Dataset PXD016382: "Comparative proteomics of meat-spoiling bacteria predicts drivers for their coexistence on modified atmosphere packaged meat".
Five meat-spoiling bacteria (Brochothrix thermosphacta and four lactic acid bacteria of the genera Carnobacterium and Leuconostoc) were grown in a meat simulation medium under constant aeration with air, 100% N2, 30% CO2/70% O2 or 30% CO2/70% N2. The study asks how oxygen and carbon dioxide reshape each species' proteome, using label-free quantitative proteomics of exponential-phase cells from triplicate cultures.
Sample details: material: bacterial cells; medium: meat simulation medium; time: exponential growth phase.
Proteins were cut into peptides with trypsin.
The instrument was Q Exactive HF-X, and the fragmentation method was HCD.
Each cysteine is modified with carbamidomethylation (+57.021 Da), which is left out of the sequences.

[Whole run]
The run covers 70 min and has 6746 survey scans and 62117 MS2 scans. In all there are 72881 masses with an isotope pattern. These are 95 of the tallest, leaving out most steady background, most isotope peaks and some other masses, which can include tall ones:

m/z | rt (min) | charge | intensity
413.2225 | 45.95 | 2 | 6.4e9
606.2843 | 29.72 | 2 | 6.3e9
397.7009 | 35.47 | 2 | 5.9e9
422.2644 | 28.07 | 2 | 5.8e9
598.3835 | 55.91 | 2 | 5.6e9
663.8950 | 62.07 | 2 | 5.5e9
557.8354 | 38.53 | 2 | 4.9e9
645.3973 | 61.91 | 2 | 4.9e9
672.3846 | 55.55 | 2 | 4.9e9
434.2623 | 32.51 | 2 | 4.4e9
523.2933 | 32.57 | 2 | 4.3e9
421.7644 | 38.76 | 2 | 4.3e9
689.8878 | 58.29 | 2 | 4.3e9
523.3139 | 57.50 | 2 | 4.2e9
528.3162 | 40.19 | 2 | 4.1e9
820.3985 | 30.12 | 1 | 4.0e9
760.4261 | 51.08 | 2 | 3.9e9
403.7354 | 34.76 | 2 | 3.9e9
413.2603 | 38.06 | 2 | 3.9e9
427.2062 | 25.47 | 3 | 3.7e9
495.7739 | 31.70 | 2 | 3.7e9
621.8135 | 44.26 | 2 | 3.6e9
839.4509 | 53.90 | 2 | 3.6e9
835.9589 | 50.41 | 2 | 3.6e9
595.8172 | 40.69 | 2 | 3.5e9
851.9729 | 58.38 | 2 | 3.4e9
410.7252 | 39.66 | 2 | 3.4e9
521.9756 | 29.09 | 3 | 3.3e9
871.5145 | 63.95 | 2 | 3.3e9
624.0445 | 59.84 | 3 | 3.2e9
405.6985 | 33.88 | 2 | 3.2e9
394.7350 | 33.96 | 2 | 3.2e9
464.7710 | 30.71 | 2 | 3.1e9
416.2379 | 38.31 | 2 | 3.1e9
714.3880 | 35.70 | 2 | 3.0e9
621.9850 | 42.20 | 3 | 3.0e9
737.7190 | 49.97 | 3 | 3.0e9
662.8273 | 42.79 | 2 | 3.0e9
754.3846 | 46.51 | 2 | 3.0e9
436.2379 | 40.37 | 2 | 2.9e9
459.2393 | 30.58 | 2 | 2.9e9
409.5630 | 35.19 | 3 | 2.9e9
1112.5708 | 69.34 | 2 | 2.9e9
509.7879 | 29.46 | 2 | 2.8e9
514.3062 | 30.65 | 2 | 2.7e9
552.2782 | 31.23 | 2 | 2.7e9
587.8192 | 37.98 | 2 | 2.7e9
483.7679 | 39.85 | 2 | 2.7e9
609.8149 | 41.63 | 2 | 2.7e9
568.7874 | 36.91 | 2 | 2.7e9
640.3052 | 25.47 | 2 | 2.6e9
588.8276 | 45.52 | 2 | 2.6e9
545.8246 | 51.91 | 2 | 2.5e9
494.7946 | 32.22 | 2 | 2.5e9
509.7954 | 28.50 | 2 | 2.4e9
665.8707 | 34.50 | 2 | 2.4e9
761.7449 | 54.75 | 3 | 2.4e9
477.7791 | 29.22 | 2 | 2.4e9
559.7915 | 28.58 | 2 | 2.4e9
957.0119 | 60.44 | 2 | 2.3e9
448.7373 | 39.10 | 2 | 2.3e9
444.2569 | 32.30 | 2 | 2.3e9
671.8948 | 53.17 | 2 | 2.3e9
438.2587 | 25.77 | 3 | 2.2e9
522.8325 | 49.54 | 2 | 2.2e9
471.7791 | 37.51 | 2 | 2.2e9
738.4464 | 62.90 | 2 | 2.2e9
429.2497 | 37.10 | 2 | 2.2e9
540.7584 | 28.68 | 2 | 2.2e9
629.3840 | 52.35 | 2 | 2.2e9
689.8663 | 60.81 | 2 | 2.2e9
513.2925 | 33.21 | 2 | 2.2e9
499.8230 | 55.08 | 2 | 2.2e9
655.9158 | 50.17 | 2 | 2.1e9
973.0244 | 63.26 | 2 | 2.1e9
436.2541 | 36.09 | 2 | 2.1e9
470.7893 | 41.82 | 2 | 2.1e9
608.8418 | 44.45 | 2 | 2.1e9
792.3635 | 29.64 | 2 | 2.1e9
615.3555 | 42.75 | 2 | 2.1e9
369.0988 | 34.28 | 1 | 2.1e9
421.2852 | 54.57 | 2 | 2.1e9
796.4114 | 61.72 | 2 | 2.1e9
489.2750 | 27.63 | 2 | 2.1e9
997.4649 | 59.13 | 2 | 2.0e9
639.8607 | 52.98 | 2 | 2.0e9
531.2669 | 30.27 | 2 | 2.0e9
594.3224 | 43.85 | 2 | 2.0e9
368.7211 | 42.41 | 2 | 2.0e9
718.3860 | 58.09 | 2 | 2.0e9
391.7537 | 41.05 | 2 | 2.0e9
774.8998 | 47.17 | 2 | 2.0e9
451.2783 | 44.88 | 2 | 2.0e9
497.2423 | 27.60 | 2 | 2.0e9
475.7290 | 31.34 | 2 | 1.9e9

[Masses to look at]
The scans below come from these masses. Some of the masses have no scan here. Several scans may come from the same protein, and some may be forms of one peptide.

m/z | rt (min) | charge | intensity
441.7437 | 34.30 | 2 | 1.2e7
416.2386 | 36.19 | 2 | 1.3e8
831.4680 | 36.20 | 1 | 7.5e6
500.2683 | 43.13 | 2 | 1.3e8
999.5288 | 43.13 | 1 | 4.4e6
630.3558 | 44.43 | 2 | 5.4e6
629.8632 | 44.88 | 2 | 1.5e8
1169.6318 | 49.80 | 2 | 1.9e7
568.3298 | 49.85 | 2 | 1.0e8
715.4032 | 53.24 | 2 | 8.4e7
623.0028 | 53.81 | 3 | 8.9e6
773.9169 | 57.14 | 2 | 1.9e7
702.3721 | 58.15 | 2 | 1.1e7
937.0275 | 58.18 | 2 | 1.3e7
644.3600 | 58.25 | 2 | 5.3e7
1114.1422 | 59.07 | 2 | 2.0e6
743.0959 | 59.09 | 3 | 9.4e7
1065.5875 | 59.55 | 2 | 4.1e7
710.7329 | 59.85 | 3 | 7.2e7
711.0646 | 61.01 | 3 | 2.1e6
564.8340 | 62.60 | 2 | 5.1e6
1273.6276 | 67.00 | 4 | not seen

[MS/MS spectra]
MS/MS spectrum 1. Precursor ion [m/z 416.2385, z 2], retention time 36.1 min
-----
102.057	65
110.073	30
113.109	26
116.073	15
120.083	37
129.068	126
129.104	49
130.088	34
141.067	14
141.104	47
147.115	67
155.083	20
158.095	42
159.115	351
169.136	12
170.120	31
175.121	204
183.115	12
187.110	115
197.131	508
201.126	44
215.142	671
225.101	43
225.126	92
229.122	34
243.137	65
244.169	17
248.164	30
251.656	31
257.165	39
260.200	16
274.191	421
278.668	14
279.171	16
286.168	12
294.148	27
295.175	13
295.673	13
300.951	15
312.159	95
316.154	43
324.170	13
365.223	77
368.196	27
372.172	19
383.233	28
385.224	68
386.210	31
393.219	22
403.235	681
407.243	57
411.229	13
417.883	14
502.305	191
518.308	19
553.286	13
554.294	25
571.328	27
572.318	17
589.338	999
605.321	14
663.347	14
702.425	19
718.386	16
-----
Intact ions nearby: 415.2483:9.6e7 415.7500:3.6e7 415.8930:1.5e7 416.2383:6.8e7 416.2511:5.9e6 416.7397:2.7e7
Fragment annotation: 175.121 [y1], 274.191 [y2], 403.235 [y3], 502.305 [y4], 251.656 [y4++], 589.338 [y5], 295.175 [y5++], 702.425 [y6], 243.137 [b2], 158.095 [y1-NH3], 257.165 [y2-NH3], 385.224 [y3-H2O], 386.210 [y3-NH3], 571.328 [y5-H2O], 286.168 [y5-H2O++], 225.126 [b2-H2O], 312.159 [b3-H2O], 411.229 [b4-H2O], 102.057 [a1], 215.142 [a2], 159.115 [int SV-CO], 183.115 [int IS-H2O], 187.110 [int SV], 201.126 [int IS], 229.122 [int VE], 316.154 [int SVE]
Ranking:
#1 EISVEVR, probability 99%

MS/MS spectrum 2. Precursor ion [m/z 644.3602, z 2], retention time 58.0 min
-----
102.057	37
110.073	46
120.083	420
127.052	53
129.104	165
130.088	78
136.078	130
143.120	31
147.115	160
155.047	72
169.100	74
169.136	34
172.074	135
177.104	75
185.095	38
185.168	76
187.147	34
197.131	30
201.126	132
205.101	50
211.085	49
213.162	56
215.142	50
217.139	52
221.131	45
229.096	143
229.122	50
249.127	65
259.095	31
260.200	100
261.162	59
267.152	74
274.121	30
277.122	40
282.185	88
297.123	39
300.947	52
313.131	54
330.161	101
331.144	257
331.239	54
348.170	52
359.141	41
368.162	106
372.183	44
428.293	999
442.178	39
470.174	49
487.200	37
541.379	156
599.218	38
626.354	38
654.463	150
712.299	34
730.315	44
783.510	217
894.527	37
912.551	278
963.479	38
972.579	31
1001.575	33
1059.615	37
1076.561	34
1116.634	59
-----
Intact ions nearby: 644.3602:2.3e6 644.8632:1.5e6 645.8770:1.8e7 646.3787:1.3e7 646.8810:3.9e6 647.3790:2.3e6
Fragment annotation: 147.115 [y1], 260.200 [y2], 331.239 [y3], 428.293 [y4], 541.379 [y5], 654.463 [y6], 783.510 [y7], 912.551 [y8], 1059.615 [y9], 172.074 [b2], 229.096 [b3], 129.104 [y1-H2O], 130.088 [y1-NH3], 155.047 [b2-NH3], 211.085 [b3-H2O], 359.141 [b4-NH3], 487.200 [b5-H2O], 730.315 [b7-NH3], 169.100 [int PA], 177.104 [int GF-CO], 205.101 [int GF], 249.127 [int FE-CO], 259.095 [int EE], 277.122 [int FE], 282.185 [int IPA], 372.183 [int EEL], 102.057 [immonium E], 120.083 [immonium F]
Ranking:
#1 GNGFEELIPALK, probability 99%

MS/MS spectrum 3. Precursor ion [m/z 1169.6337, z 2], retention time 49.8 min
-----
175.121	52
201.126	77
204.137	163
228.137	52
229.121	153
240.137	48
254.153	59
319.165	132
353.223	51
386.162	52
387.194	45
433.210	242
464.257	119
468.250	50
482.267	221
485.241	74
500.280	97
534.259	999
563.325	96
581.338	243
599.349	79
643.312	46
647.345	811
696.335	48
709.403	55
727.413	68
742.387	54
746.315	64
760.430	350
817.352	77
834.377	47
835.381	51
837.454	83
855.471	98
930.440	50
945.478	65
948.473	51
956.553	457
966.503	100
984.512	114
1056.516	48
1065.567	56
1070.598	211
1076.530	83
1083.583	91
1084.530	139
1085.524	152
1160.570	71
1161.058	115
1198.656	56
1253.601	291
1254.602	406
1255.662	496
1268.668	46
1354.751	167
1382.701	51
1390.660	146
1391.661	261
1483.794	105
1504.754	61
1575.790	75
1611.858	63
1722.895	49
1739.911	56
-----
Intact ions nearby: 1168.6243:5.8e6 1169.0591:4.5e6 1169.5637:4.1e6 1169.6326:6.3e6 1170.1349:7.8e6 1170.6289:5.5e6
Fragment annotation: 204.137 [y2], 319.165 [y3], 433.210 [y4], 534.259 [y5], 647.345 [y6], 760.430 [y7], 956.553 [y9], 1070.598 [y10], 1198.656 [y11], 1354.751 [y13], 1483.794 [y14], 1611.858 [y15], 1739.911 [y16], 229.121 [b2], 500.280 [b5], 599.349 [b6], 727.413 [b7], 855.471 [b8], 984.512 [b9], 1083.583 [b10], 1268.668 [b12], 1382.701 [b13], 1722.895 [y16-NH3], 482.267 [b5-H2O], 581.338 [b6-H2O], 709.403 [b7-H2O], 837.454 [b8-H2O], 966.503 [b9-H2O], 1065.567 [b10-H2O], 201.126 [a2], 228.137 [int VQ], 485.241 [int VQQE]
Ranking:
#1 EVIGTVQQEVGQNPVIITNDGK, probability 99%

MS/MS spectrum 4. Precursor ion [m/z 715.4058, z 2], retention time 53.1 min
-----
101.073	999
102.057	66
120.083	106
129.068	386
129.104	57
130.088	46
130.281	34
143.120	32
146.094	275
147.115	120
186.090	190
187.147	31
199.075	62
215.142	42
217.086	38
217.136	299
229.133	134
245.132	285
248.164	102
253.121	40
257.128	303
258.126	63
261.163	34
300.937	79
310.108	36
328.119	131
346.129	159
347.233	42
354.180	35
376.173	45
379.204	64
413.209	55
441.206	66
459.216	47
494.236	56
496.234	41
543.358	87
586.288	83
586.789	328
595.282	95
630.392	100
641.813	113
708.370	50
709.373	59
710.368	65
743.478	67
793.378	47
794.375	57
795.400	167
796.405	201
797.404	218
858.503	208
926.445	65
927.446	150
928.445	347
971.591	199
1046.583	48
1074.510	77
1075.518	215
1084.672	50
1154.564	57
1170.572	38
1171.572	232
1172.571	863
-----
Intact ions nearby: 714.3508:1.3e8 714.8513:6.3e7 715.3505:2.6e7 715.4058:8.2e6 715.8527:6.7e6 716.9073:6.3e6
Fragment annotation: 147.115 [y1], 347.233 [y3], 543.358 [y5], 630.392 [y6], 743.478 [y7], 858.503 [y8], 971.591 [y9], 1084.672 [y10], 217.086 [b2], 346.129 [b3], 459.216 [b4], 129.104 [y1-H2O], 130.088 [y1-NH3], 199.075 [b2-H2O], 328.119 [b3-H2O], 441.206 [b4-H2O], 102.057 [a1]
Ranking:
#1 ESEILDISPVTVK, probability 99%
Probably co-isolated: AGQPFMSLTDMTK, 2+, precursor 713.85. Ions: 129.068 [b2], 248.164 [y2], 257.128 [b3], 354.180 [b4], 379.204 [y3], 494.236 [y4], 595.282 [y5], 708.370 [y6], 795.400 [y7], 926.445 [y8], 1170.572 [y10]

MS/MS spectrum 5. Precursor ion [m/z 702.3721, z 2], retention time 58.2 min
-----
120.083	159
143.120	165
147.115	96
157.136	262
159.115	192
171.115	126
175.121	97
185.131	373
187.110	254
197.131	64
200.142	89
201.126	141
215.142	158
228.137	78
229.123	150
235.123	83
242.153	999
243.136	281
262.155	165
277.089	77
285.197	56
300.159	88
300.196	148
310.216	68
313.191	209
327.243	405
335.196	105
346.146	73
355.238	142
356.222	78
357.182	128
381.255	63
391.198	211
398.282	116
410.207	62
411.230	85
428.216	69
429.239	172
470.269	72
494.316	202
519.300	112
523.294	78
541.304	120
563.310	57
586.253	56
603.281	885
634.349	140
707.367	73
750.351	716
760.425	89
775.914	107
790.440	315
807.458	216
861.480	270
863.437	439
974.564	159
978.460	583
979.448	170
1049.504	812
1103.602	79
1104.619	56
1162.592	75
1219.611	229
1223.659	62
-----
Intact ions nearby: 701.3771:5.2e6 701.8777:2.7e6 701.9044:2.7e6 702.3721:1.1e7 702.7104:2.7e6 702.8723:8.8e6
Fragment annotation: 175.121 [y1], 262.155 [y2], 391.198 [y3], 603.281 [y5], 750.351 [y6], 863.437 [y7], 978.460 [y8], 1049.504 [y9], 1162.592 [y10], 1219.611 [y11], 185.131 [b2], 242.153 [b3], 355.238 [b4], 541.304 [b6], 586.253 [y5-NH3], 523.294 [b6-H2O], 157.136 [a2], 327.243 [a4], 143.120 [int GL-CO], 171.115 [int GL], 201.126 [int DL-CO], 229.123 [int DL], 300.159 [int LAD], 313.191 [int AGLA], 357.182 [int GLAD], 120.083 [immonium F]
Ranking:
#1 LAGLADLFPDESR, probability 99%
Probably co-isolated: SVLELAGVADITSK, 2+, precursor 701.90. Ions: 147.115 [y1], 187.110 [b2], 300.196 [b3], 335.196 [y3], 429.239 [b4], 563.310 [y5], 634.349 [y6], 790.440 [y8], 861.480 [y9], 974.564 [y10], 1103.602 [y11]

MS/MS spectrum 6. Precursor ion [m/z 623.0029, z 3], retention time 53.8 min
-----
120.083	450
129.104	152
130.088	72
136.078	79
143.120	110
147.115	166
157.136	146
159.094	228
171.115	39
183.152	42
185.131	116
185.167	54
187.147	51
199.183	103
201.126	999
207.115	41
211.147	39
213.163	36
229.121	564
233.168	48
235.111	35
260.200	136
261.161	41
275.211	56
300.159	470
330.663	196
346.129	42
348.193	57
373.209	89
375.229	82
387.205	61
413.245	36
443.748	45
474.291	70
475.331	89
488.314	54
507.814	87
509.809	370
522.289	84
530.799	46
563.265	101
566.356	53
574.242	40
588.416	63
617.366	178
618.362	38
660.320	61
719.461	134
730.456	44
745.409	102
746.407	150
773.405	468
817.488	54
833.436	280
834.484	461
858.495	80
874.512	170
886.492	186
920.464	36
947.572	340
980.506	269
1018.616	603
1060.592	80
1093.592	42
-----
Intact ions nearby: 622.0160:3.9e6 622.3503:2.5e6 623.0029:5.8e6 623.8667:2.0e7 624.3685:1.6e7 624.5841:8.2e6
Fragment annotation: 147.115 [y1], 260.200 [y2], 375.229 [y3], 488.314 [y4], 746.407 [y6], 833.436 [y7], 980.506 [y8], 1093.592 [y9], 563.265 [b4], 660.320 [b5], 330.663 [b5++], 773.405 [b6], 387.205 [b6++], 886.492 [b7], 443.748 [b7++], 129.104 [y1-H2O], 130.088 [y1-NH3], 745.409 [a6], 858.495 [a7], 346.129 [int SEE], 348.193 [int IFS], 120.083 [immonium F], 136.078 [immonium Y]
Ranking:
#1 YRNEPLIFSEEIDLK at M+1, probability 99%

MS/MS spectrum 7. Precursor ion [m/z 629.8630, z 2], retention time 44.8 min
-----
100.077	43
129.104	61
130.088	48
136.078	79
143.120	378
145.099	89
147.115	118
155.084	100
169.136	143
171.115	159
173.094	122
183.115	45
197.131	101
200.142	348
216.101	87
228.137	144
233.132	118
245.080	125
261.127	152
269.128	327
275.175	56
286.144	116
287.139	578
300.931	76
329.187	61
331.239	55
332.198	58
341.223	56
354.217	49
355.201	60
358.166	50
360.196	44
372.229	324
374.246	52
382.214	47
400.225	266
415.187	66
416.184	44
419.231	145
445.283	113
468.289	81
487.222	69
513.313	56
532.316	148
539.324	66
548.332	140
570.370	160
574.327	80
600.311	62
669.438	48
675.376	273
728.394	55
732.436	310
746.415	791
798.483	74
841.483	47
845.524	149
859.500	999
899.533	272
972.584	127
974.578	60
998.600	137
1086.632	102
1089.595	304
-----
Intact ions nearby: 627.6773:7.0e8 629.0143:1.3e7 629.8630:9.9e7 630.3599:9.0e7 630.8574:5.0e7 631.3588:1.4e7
Fragment annotation: 147.115 [y1], 331.239 [y3], 445.283 [y4], 574.327 [y5], 675.376 [y6], 746.415 [y7], 859.500 [y8], 972.584 [y9], 1086.632 [y10], 173.094 [b2], 287.139 [b3], 400.225 [b4], 513.313 [b5], 129.104 [y1-H2O], 130.088 [y1-NH3], 329.187 [y6-H2O++], 841.483 [y8-H2O], 155.084 [b2-H2O], 269.128 [b3-H2O], 382.214 [b4-H2O], 145.099 [a2], 372.229 [a4], 200.142 [int NI-CO], 216.101 [int TN], 228.137 [int NI], 341.223 [int NIL], 416.184 [int ATEN]
Ranking:
#1 ATNILATENALK, probability 99%

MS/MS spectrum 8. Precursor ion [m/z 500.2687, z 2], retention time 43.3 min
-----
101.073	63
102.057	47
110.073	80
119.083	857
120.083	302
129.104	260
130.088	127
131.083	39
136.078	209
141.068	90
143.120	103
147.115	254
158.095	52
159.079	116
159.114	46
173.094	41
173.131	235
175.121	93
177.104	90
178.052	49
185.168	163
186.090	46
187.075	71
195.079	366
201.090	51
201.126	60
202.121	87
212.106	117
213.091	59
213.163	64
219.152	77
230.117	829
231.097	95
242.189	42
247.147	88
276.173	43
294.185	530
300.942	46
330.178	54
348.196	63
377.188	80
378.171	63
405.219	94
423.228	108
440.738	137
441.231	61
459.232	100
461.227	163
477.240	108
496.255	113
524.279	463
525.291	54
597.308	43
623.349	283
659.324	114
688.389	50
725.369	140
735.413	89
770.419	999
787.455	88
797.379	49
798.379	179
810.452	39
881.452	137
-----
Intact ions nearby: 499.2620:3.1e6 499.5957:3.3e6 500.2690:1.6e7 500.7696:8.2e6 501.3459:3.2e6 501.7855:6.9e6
Fragment annotation: 147.115 [y1], 294.185 [y2], 423.228 [y3], 524.279 [y4], 623.349 [y5], 770.419 [y6], 230.117 [b2], 377.188 [b3], 129.104 [y1-H2O], 130.088 [y1-NH3], 276.173 [y2-H2O], 405.219 [y3-H2O], 881.452 [y7-NH3], 440.738 [y7-H2O++], 441.231 [y7-NH3++], 212.106 [b2-H2O], 213.091 [b2-NH3], 459.232 [b4-NH3], 202.121 [a2], 173.131 [int VT-CO], 201.126 [int VT], 219.152 [int FV-CO], 247.147 [int FV], 348.196 [int FVT], 378.171 [int TEF], 477.240 [int FVTE], 101.073 [immonium Q], 102.057 [immonium E], 120.083 [immonium F]
Ranking:
#1 TQFVTEFK, probability 99%
Probably co-isolated: RPDLDAGIYSYAR, 3+, precursor 499.59. Ions: 175.121 [y1], 496.255 [y4], 597.308 [b5], 659.324 [y5], 725.369 [b7]

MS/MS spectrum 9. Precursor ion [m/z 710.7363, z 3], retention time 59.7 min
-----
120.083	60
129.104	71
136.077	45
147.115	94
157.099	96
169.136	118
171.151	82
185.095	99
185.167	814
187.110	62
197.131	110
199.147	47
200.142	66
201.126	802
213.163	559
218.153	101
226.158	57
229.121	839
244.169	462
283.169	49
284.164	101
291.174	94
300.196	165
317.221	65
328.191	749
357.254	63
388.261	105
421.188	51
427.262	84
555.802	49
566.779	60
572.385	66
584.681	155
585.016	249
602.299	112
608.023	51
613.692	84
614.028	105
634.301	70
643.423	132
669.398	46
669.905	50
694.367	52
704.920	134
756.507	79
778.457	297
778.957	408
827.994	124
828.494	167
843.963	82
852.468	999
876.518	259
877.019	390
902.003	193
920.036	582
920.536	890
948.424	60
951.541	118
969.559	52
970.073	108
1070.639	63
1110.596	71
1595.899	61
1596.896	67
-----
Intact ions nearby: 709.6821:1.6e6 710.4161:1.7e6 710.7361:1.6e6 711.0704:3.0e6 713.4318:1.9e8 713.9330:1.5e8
Fragment annotation: 147.115 [y1], 218.153 [y2], 317.221 [y3], 388.261 [y4], 572.385 [y6], 643.423 [y7], 756.507 [y8], 1070.639 [y11], 852.468 [y17++], 902.003 [y18++], 951.541 [y19++], 229.121 [b2], 328.191 [b3], 427.262 [b4], 129.104 [y1-H2O], 200.142 [y2-H2O], 843.963 [y17-NH3++], 201.126 [a2], 300.196 [a3], 421.188 [int PGEH], 634.301 [int PGEHNV]
Ranking:
#1 DIVVPGEHNVENALAAIAVAK, probability 99%

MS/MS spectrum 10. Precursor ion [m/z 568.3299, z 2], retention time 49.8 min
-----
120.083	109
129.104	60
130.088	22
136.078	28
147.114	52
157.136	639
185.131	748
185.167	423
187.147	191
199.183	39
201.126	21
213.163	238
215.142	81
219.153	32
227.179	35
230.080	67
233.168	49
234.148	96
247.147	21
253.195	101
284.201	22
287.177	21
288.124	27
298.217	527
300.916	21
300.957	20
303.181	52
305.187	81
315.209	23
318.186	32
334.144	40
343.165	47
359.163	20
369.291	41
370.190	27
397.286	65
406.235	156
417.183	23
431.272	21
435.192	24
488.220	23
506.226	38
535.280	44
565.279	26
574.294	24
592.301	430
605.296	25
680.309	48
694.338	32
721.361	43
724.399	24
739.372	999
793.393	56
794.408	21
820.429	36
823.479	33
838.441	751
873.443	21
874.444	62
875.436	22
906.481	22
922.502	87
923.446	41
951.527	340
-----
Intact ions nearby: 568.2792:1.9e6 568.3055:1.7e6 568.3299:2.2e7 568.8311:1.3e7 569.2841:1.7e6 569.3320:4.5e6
Fragment annotation: 147.114 [y1], 234.148 [y2], 305.187 [y3], 406.235 [y4], 535.280 [y5], 592.301 [y6], 739.372 [y7], 370.190 [y7++], 838.441 [y8], 951.527 [y9], 185.131 [b2], 298.217 [b3], 397.286 [b4], 129.104 [y1-H2O], 130.088 [y1-NH3], 287.177 [y3-H2O], 574.294 [y6-H2O], 721.361 [y7-H2O], 820.429 [y8-H2O], 157.136 [a2], 369.291 [a4], 185.167 [int IV-CO], 199.183 [int LI-CO], 213.163 [int IV], 219.153 [int VF-CO], 227.179 [int LI], 247.147 [int VF], 288.124 [int GET], 334.144 [int FGE], 359.163 [int GETA], 435.192 [int FGET], 120.083 [immonium F]
Ranking:
#1 ALIVFGETASK, probability 99%
Probably co-isolated: NDLLDFDQR, 2+, precursor 568.28. Ions: 230.080 [b2], 303.181 [y2], 343.165 [b3], 565.279 [y4], 680.309 [y5], 793.393 [y6], 906.481 [y7]

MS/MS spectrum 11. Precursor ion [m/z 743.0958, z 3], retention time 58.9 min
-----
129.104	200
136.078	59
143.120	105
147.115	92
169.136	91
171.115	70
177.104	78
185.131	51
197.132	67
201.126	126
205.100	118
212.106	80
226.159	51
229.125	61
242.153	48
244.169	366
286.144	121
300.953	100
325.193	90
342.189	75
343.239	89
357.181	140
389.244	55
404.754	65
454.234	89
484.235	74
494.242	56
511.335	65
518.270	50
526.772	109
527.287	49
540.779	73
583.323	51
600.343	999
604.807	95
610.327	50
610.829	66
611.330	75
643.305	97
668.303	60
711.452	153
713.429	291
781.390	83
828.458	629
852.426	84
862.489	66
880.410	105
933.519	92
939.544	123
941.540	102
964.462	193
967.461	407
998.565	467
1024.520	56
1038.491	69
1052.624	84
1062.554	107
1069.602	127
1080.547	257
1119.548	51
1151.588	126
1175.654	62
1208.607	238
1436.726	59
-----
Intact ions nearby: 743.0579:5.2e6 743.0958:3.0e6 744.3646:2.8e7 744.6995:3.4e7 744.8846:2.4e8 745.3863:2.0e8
Fragment annotation: 147.115 [y1], 244.169 [y2], 343.239 [y3], 862.489 [y7], 933.519 [y8], 1062.554 [y9], 1175.654 [y10], 201.126 [b2], 711.452 [b7], 404.754 [b8++], 939.544 [b9], 1052.624 [b10], 129.104 [y1-H2O], 226.159 [y2-H2O], 136.078 [immonium Y]
Ranking:
#1 SLKPVSVPMLIEANELYVPK, probability 99%

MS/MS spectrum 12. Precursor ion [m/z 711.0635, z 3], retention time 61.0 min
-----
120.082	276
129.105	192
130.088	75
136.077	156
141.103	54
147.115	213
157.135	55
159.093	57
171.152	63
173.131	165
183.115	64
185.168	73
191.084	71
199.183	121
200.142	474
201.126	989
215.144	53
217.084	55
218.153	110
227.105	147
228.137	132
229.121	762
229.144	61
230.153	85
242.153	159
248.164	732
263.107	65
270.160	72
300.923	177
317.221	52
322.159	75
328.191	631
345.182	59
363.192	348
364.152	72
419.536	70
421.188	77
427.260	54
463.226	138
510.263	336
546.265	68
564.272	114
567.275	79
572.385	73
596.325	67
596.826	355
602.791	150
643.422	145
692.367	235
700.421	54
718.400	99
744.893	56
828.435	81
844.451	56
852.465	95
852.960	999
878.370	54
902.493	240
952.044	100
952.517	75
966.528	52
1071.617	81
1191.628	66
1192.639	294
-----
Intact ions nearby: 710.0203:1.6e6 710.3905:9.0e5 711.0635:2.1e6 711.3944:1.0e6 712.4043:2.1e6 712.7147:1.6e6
Relative to scan 9, this peptide measures about 0.98 Da heavier. Recurring here: scan 9's b2, b3, b4, y1, y2, y3, y6 and y7. Moved by the same mass, divided by the ion's charge: that scan's y11 to 1071.617, y17++ to 852.960, y18++ to 902.493.
Fragment annotation: 147.115 [y1], 218.153 [y2], 317.221 [y3], 572.385 [y6], 643.422 [y7], 1071.617 [y11], 852.960 [y17++], 902.493 [y18++], 229.121 [b2], 328.191 [b3], 427.260 [b4], 129.105 [y1-H2O], 130.088 [y1-NH3], 200.142 [y2-H2O], 844.451 [y17-NH3++], 692.367 [b7-H2O], 201.126 [a2], 242.153 [int AVA], 421.188 [int PGEH]
Ranking:
#1 DIVVPGEHNVEN(deam)ALAAIAVAK, probability 80%
#2 DIVVPGEHN(deam)VENALAAIAVAK, probability 5%

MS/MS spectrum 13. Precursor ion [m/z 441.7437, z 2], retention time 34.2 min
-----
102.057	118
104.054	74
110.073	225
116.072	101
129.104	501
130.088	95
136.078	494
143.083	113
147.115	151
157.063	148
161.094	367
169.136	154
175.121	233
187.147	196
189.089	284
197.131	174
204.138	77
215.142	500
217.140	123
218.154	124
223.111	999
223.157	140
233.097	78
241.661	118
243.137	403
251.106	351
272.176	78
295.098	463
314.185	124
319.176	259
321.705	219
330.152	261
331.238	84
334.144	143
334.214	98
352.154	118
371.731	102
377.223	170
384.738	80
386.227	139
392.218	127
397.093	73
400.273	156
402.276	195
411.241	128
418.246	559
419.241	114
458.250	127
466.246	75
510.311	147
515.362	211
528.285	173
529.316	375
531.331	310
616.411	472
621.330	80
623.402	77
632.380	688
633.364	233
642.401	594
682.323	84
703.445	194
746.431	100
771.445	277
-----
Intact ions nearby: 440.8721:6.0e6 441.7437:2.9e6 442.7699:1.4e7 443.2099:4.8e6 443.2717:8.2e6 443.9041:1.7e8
Fragment annotation: 175.121 [y1], 319.176 [y3], 418.246 [y4], 531.331 [y5], 632.380 [y6], 251.106 [b2], 352.154 [b3], 621.330 [b6], 233.097 [b2-H2O], 334.144 [b3-H2O], 223.111 [a2], 136.078 [immonium Y]
Ranking:
#1 SYTIVGSR, probability 90%

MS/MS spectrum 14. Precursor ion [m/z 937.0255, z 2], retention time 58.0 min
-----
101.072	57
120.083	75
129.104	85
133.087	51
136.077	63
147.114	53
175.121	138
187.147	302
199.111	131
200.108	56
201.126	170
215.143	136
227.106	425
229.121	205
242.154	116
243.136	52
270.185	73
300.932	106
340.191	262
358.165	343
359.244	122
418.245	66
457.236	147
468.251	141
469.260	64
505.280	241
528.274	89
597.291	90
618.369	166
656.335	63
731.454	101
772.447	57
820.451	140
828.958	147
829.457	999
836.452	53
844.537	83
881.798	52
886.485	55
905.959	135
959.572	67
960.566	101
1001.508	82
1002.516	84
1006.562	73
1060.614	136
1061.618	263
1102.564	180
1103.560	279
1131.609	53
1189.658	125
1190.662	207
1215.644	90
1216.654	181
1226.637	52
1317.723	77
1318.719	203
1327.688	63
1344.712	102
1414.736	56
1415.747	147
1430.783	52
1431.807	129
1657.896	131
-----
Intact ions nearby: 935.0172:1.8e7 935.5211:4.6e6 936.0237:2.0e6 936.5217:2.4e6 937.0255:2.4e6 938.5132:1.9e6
Fragment annotation: no ion series assigned
Ranking: no peptide assigned

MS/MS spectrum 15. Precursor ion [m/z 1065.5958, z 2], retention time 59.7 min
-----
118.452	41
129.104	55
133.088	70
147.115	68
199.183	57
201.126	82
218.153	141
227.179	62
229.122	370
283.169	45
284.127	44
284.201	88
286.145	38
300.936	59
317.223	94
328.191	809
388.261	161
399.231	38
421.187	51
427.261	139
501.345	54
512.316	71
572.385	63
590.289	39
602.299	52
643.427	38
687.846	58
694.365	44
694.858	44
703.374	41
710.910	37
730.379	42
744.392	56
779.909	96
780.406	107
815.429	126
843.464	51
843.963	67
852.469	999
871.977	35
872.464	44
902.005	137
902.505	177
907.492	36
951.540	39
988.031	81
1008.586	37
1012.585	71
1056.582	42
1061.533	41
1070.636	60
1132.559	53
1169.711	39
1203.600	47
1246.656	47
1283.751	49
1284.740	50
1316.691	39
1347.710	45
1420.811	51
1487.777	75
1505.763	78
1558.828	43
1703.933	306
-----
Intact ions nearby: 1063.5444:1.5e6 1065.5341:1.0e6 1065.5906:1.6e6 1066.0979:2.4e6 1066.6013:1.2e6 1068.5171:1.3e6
The same neutral mass as scan 9, at another charge and at about the same time. Shared peaks include scan 9's y3, y4, y6, y7, y11, y17++, y18++ and y19++.
Fragment annotation: 147.115 [y1], 218.153 [y2], 317.223 [y3], 388.261 [y4], 501.345 [y5], 572.385 [y6], 643.427 [y7], 1070.636 [y11], 1169.711 [y12], 1283.751 [y13], 1420.811 [y14], 710.910 [y14++], 1703.933 [y17], 852.469 [y17++], 902.005 [y18++], 951.540 [y19++], 229.122 [b2], 328.191 [b3], 427.261 [b4], 687.846 [b13++], 1487.777 [b14], 744.392 [b14++], 779.909 [b15++], 815.429 [b16++], 871.977 [b17++], 907.492 [b18++], 129.104 [y1-H2O], 843.464 [y17-H2O++], 843.963 [y17-NH3++], 201.126 [a2], 1056.582 [precursor-H2O++], 284.127 [int PGE], 421.187 [int PGEH], 780.406 [b15++ 13C], 902.505 [y18++ 13C]
Ranking:
#1 DIVVPGEHNVENALAAIAVAK, probability 99%
Probably co-isolated: IIGIDLGTTNSAVAVLEGGEAK, 2+, precursor 1064.59. Ions: 227.179 [b2], 284.201 [b3], 512.316 [b5], 590.289 [y6], 703.374 [y7]

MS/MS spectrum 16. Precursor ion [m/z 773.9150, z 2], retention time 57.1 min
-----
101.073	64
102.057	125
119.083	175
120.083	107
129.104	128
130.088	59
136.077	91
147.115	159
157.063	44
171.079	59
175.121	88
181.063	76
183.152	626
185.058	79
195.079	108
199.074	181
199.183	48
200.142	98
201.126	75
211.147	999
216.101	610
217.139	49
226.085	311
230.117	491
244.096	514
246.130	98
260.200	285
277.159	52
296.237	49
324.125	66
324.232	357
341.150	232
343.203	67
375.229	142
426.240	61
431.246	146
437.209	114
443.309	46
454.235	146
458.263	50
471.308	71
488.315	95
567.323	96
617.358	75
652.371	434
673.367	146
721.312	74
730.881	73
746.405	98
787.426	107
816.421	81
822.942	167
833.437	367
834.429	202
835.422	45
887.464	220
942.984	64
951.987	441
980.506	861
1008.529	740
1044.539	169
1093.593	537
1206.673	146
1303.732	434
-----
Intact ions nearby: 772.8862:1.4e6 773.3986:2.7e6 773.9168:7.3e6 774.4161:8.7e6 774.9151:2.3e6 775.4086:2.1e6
Fragment annotation: 147.115 [y1], 260.200 [y2], 375.229 [y3], 488.315 [y4], 617.358 [y5], 746.405 [y6], 833.437 [y7], 980.506 [y8], 1093.593 [y9], 1206.673 [y10], 1303.732 [y11], 652.371 [y11++], 244.096 [b2], 341.150 [b3], 454.235 [b4], 567.323 [b5], 129.104 [y1-H2O], 130.088 [y1-NH3], 226.085 [b2-H2O], 324.125 [b3-NH3], 437.209 [b4-NH3], 216.101 [a2], 426.240 [a4], 183.152 [int PL-CO], 211.147 [int PL], 324.232 [int PLI], 102.057 [immonium E], 120.083 [immonium F]
Ranking:
#1 NEPLIFSEEIDLK, probability 99%

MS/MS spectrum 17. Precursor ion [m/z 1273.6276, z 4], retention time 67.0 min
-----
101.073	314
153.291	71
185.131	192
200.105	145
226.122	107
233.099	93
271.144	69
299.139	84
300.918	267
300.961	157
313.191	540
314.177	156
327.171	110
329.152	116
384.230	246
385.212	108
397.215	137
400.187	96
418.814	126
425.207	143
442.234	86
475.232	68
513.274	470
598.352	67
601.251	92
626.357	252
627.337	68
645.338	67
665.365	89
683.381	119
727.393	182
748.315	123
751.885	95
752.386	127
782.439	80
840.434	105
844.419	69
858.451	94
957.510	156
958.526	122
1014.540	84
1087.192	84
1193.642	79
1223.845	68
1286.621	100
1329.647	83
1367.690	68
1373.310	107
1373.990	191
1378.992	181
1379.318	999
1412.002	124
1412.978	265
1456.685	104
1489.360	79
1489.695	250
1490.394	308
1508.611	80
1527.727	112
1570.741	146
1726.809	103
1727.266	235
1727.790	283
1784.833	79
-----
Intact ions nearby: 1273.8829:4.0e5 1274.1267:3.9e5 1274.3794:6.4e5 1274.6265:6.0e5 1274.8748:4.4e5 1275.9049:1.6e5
Fragment annotation: no ion series assigned
Ranking: no confident match

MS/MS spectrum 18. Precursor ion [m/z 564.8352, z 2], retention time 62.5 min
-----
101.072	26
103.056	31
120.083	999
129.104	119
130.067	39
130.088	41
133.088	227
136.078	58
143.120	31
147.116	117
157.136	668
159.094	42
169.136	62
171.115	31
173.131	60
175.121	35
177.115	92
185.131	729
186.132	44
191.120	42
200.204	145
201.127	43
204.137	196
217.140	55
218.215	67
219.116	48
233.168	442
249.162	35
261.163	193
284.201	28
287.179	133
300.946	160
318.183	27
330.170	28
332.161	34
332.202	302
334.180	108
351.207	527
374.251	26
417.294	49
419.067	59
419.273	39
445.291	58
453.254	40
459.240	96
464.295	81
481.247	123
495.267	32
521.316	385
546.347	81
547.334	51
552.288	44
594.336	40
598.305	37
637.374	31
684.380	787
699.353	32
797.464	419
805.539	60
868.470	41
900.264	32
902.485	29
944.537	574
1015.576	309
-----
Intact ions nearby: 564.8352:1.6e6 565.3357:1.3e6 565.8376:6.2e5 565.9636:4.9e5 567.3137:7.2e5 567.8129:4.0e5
Fragment annotation: 147.116 [y1], 204.137 [y2], 351.207 [y3], 464.295 [y4], 521.316 [y5], 261.163 [y5++], 684.380 [y6], 797.464 [y7], 944.537 [y8], 1015.576 [y9], 185.131 [b2], 332.202 [b3], 445.291 [b4], 129.104 [y1-H2O], 130.088 [y1-NH3], 334.180 [y3-NH3], 157.136 [a2], 417.294 [a4], 143.120 [int GI-CO], 171.115 [int GI], 191.120 [int AF-CO], 219.116 [int AF], 318.183 [int GIF], 495.267 [int AFLY], 120.083 [immonium F], 136.078 [immonium Y], 186.132 [b2 13C]
Ranking:
#1 IAFLYGIFGK, probability 99%

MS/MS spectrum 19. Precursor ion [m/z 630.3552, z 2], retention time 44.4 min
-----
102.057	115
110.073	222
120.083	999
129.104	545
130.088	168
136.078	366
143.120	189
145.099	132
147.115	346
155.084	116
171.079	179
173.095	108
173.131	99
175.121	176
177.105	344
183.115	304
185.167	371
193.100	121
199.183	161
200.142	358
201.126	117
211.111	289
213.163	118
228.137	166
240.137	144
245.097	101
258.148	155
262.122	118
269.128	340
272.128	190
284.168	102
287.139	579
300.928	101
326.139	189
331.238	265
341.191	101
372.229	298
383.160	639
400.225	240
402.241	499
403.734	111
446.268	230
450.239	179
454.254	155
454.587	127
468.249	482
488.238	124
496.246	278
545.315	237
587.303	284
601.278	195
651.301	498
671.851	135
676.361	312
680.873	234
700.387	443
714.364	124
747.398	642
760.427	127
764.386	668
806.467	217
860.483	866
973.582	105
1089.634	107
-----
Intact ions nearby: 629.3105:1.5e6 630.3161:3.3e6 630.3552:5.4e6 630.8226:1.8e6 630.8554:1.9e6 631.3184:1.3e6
Against scan 7, the neutral mass is about 0.98 Da heavier. The peaks in common include scan 7's b2, b3, b4, y1 and y3. Shifted by that mass: scan 7's y4 to 446.268, y6 to 676.361, y7 to 747.398, y8 to 860.483.
Fragment annotation: 147.115 [y1], 331.238 [y3], 446.268 [y4], 676.361 [y6], 747.398 [y7], 860.483 [y8], 173.095 [b2], 287.139 [b3], 400.225 [b4], 129.104 [y1-H2O], 130.088 [y1-NH3], 155.084 [b2-H2O], 269.128 [b3-H2O], 145.099 [a2], 372.229 [a4], 102.057 [immonium E]
Ranking:
#1 ATNILATEN(deam)ALK, probability 99%

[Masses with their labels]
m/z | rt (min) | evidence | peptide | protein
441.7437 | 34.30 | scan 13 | SYTIVGSR | -
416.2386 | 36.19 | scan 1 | EISVEVR | DUF2969 domain-containing protein (A0A2R7ZYF4)
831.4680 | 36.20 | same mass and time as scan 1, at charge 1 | EISVEVR | DUF2969 domain-containing protein (A0A2R7ZYF4)
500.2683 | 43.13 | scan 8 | TQFVTEFK | murD
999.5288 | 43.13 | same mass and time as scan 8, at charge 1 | TQFVTEFK | murD
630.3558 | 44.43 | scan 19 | ATNILATEN(deam)ALK | murD
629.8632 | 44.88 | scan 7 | ATNILATENALK | murD
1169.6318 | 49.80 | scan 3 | EVIGTVQQEVGQNPVIITNDGK | DUF2969 domain-containing protein (A0A2R7ZYF4)
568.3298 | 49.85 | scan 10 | ALIVFGETASK | murD
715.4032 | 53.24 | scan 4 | ESEILDISPVTVK | YceD family protein (A0AAW8RB00)
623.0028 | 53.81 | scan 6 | YRNEPLIFSEEIDLK at M+1 | YceD family protein (A0AAW8RB00)
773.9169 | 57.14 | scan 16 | NEPLIFSEEIDLK | YceD family protein (A0AAW8RB00)
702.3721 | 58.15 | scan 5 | LAGLADLFPDESR | YceD family protein (A0AAW8RB00)
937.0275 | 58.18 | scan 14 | unknown | -
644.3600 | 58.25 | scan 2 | GNGFEELIPALK | murD
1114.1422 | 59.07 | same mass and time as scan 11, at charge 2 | SLKPVSVPMLIEANELYVPK | YceD family protein (A0AAW8RB00)
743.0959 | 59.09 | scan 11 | SLKPVSVPMLIEANELYVPK | YceD family protein (A0AAW8RB00)
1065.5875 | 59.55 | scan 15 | DIVVPGEHNVENALAAIAVAK | murD
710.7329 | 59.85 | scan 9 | DIVVPGEHNVENALAAIAVAK | murD
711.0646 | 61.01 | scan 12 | DIVVPGEHNVEN(deam)ALAAIAVAK (site uncertain) | murD
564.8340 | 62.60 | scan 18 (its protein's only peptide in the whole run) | IAFLYGIFGK | Sodium:proton antiporter (A0A2R8A2H5) (rests on one peptide)
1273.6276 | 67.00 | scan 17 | unknown | -

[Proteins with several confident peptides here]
- Scans 1 and 3: 2 peptides of DUF2969 domain-containing protein (CKN69_01185, A0A2R7ZYF4). These scans cover residues 7-13 and 32-53 of its 75 residues.
- Scans 2, 7, 8, 9, 10, 12, 15 and 19: 5 peptides of UDP-N-acetylmuramoylalanine--D-glutamate ligase (murD, A0A7Z8CWW4). These scans cover residues 274-294, 317-324, 334-345, 361-372 and 376-386 of its 460 residues.
- Scans 4, 5, 6, 11 and 16: 5 peptides of YceD family protein (MX635_06500, A0AAW8RB00). These scans cover residues 11-25, 32-44, 70-89 and 170-182 of its 186 residues.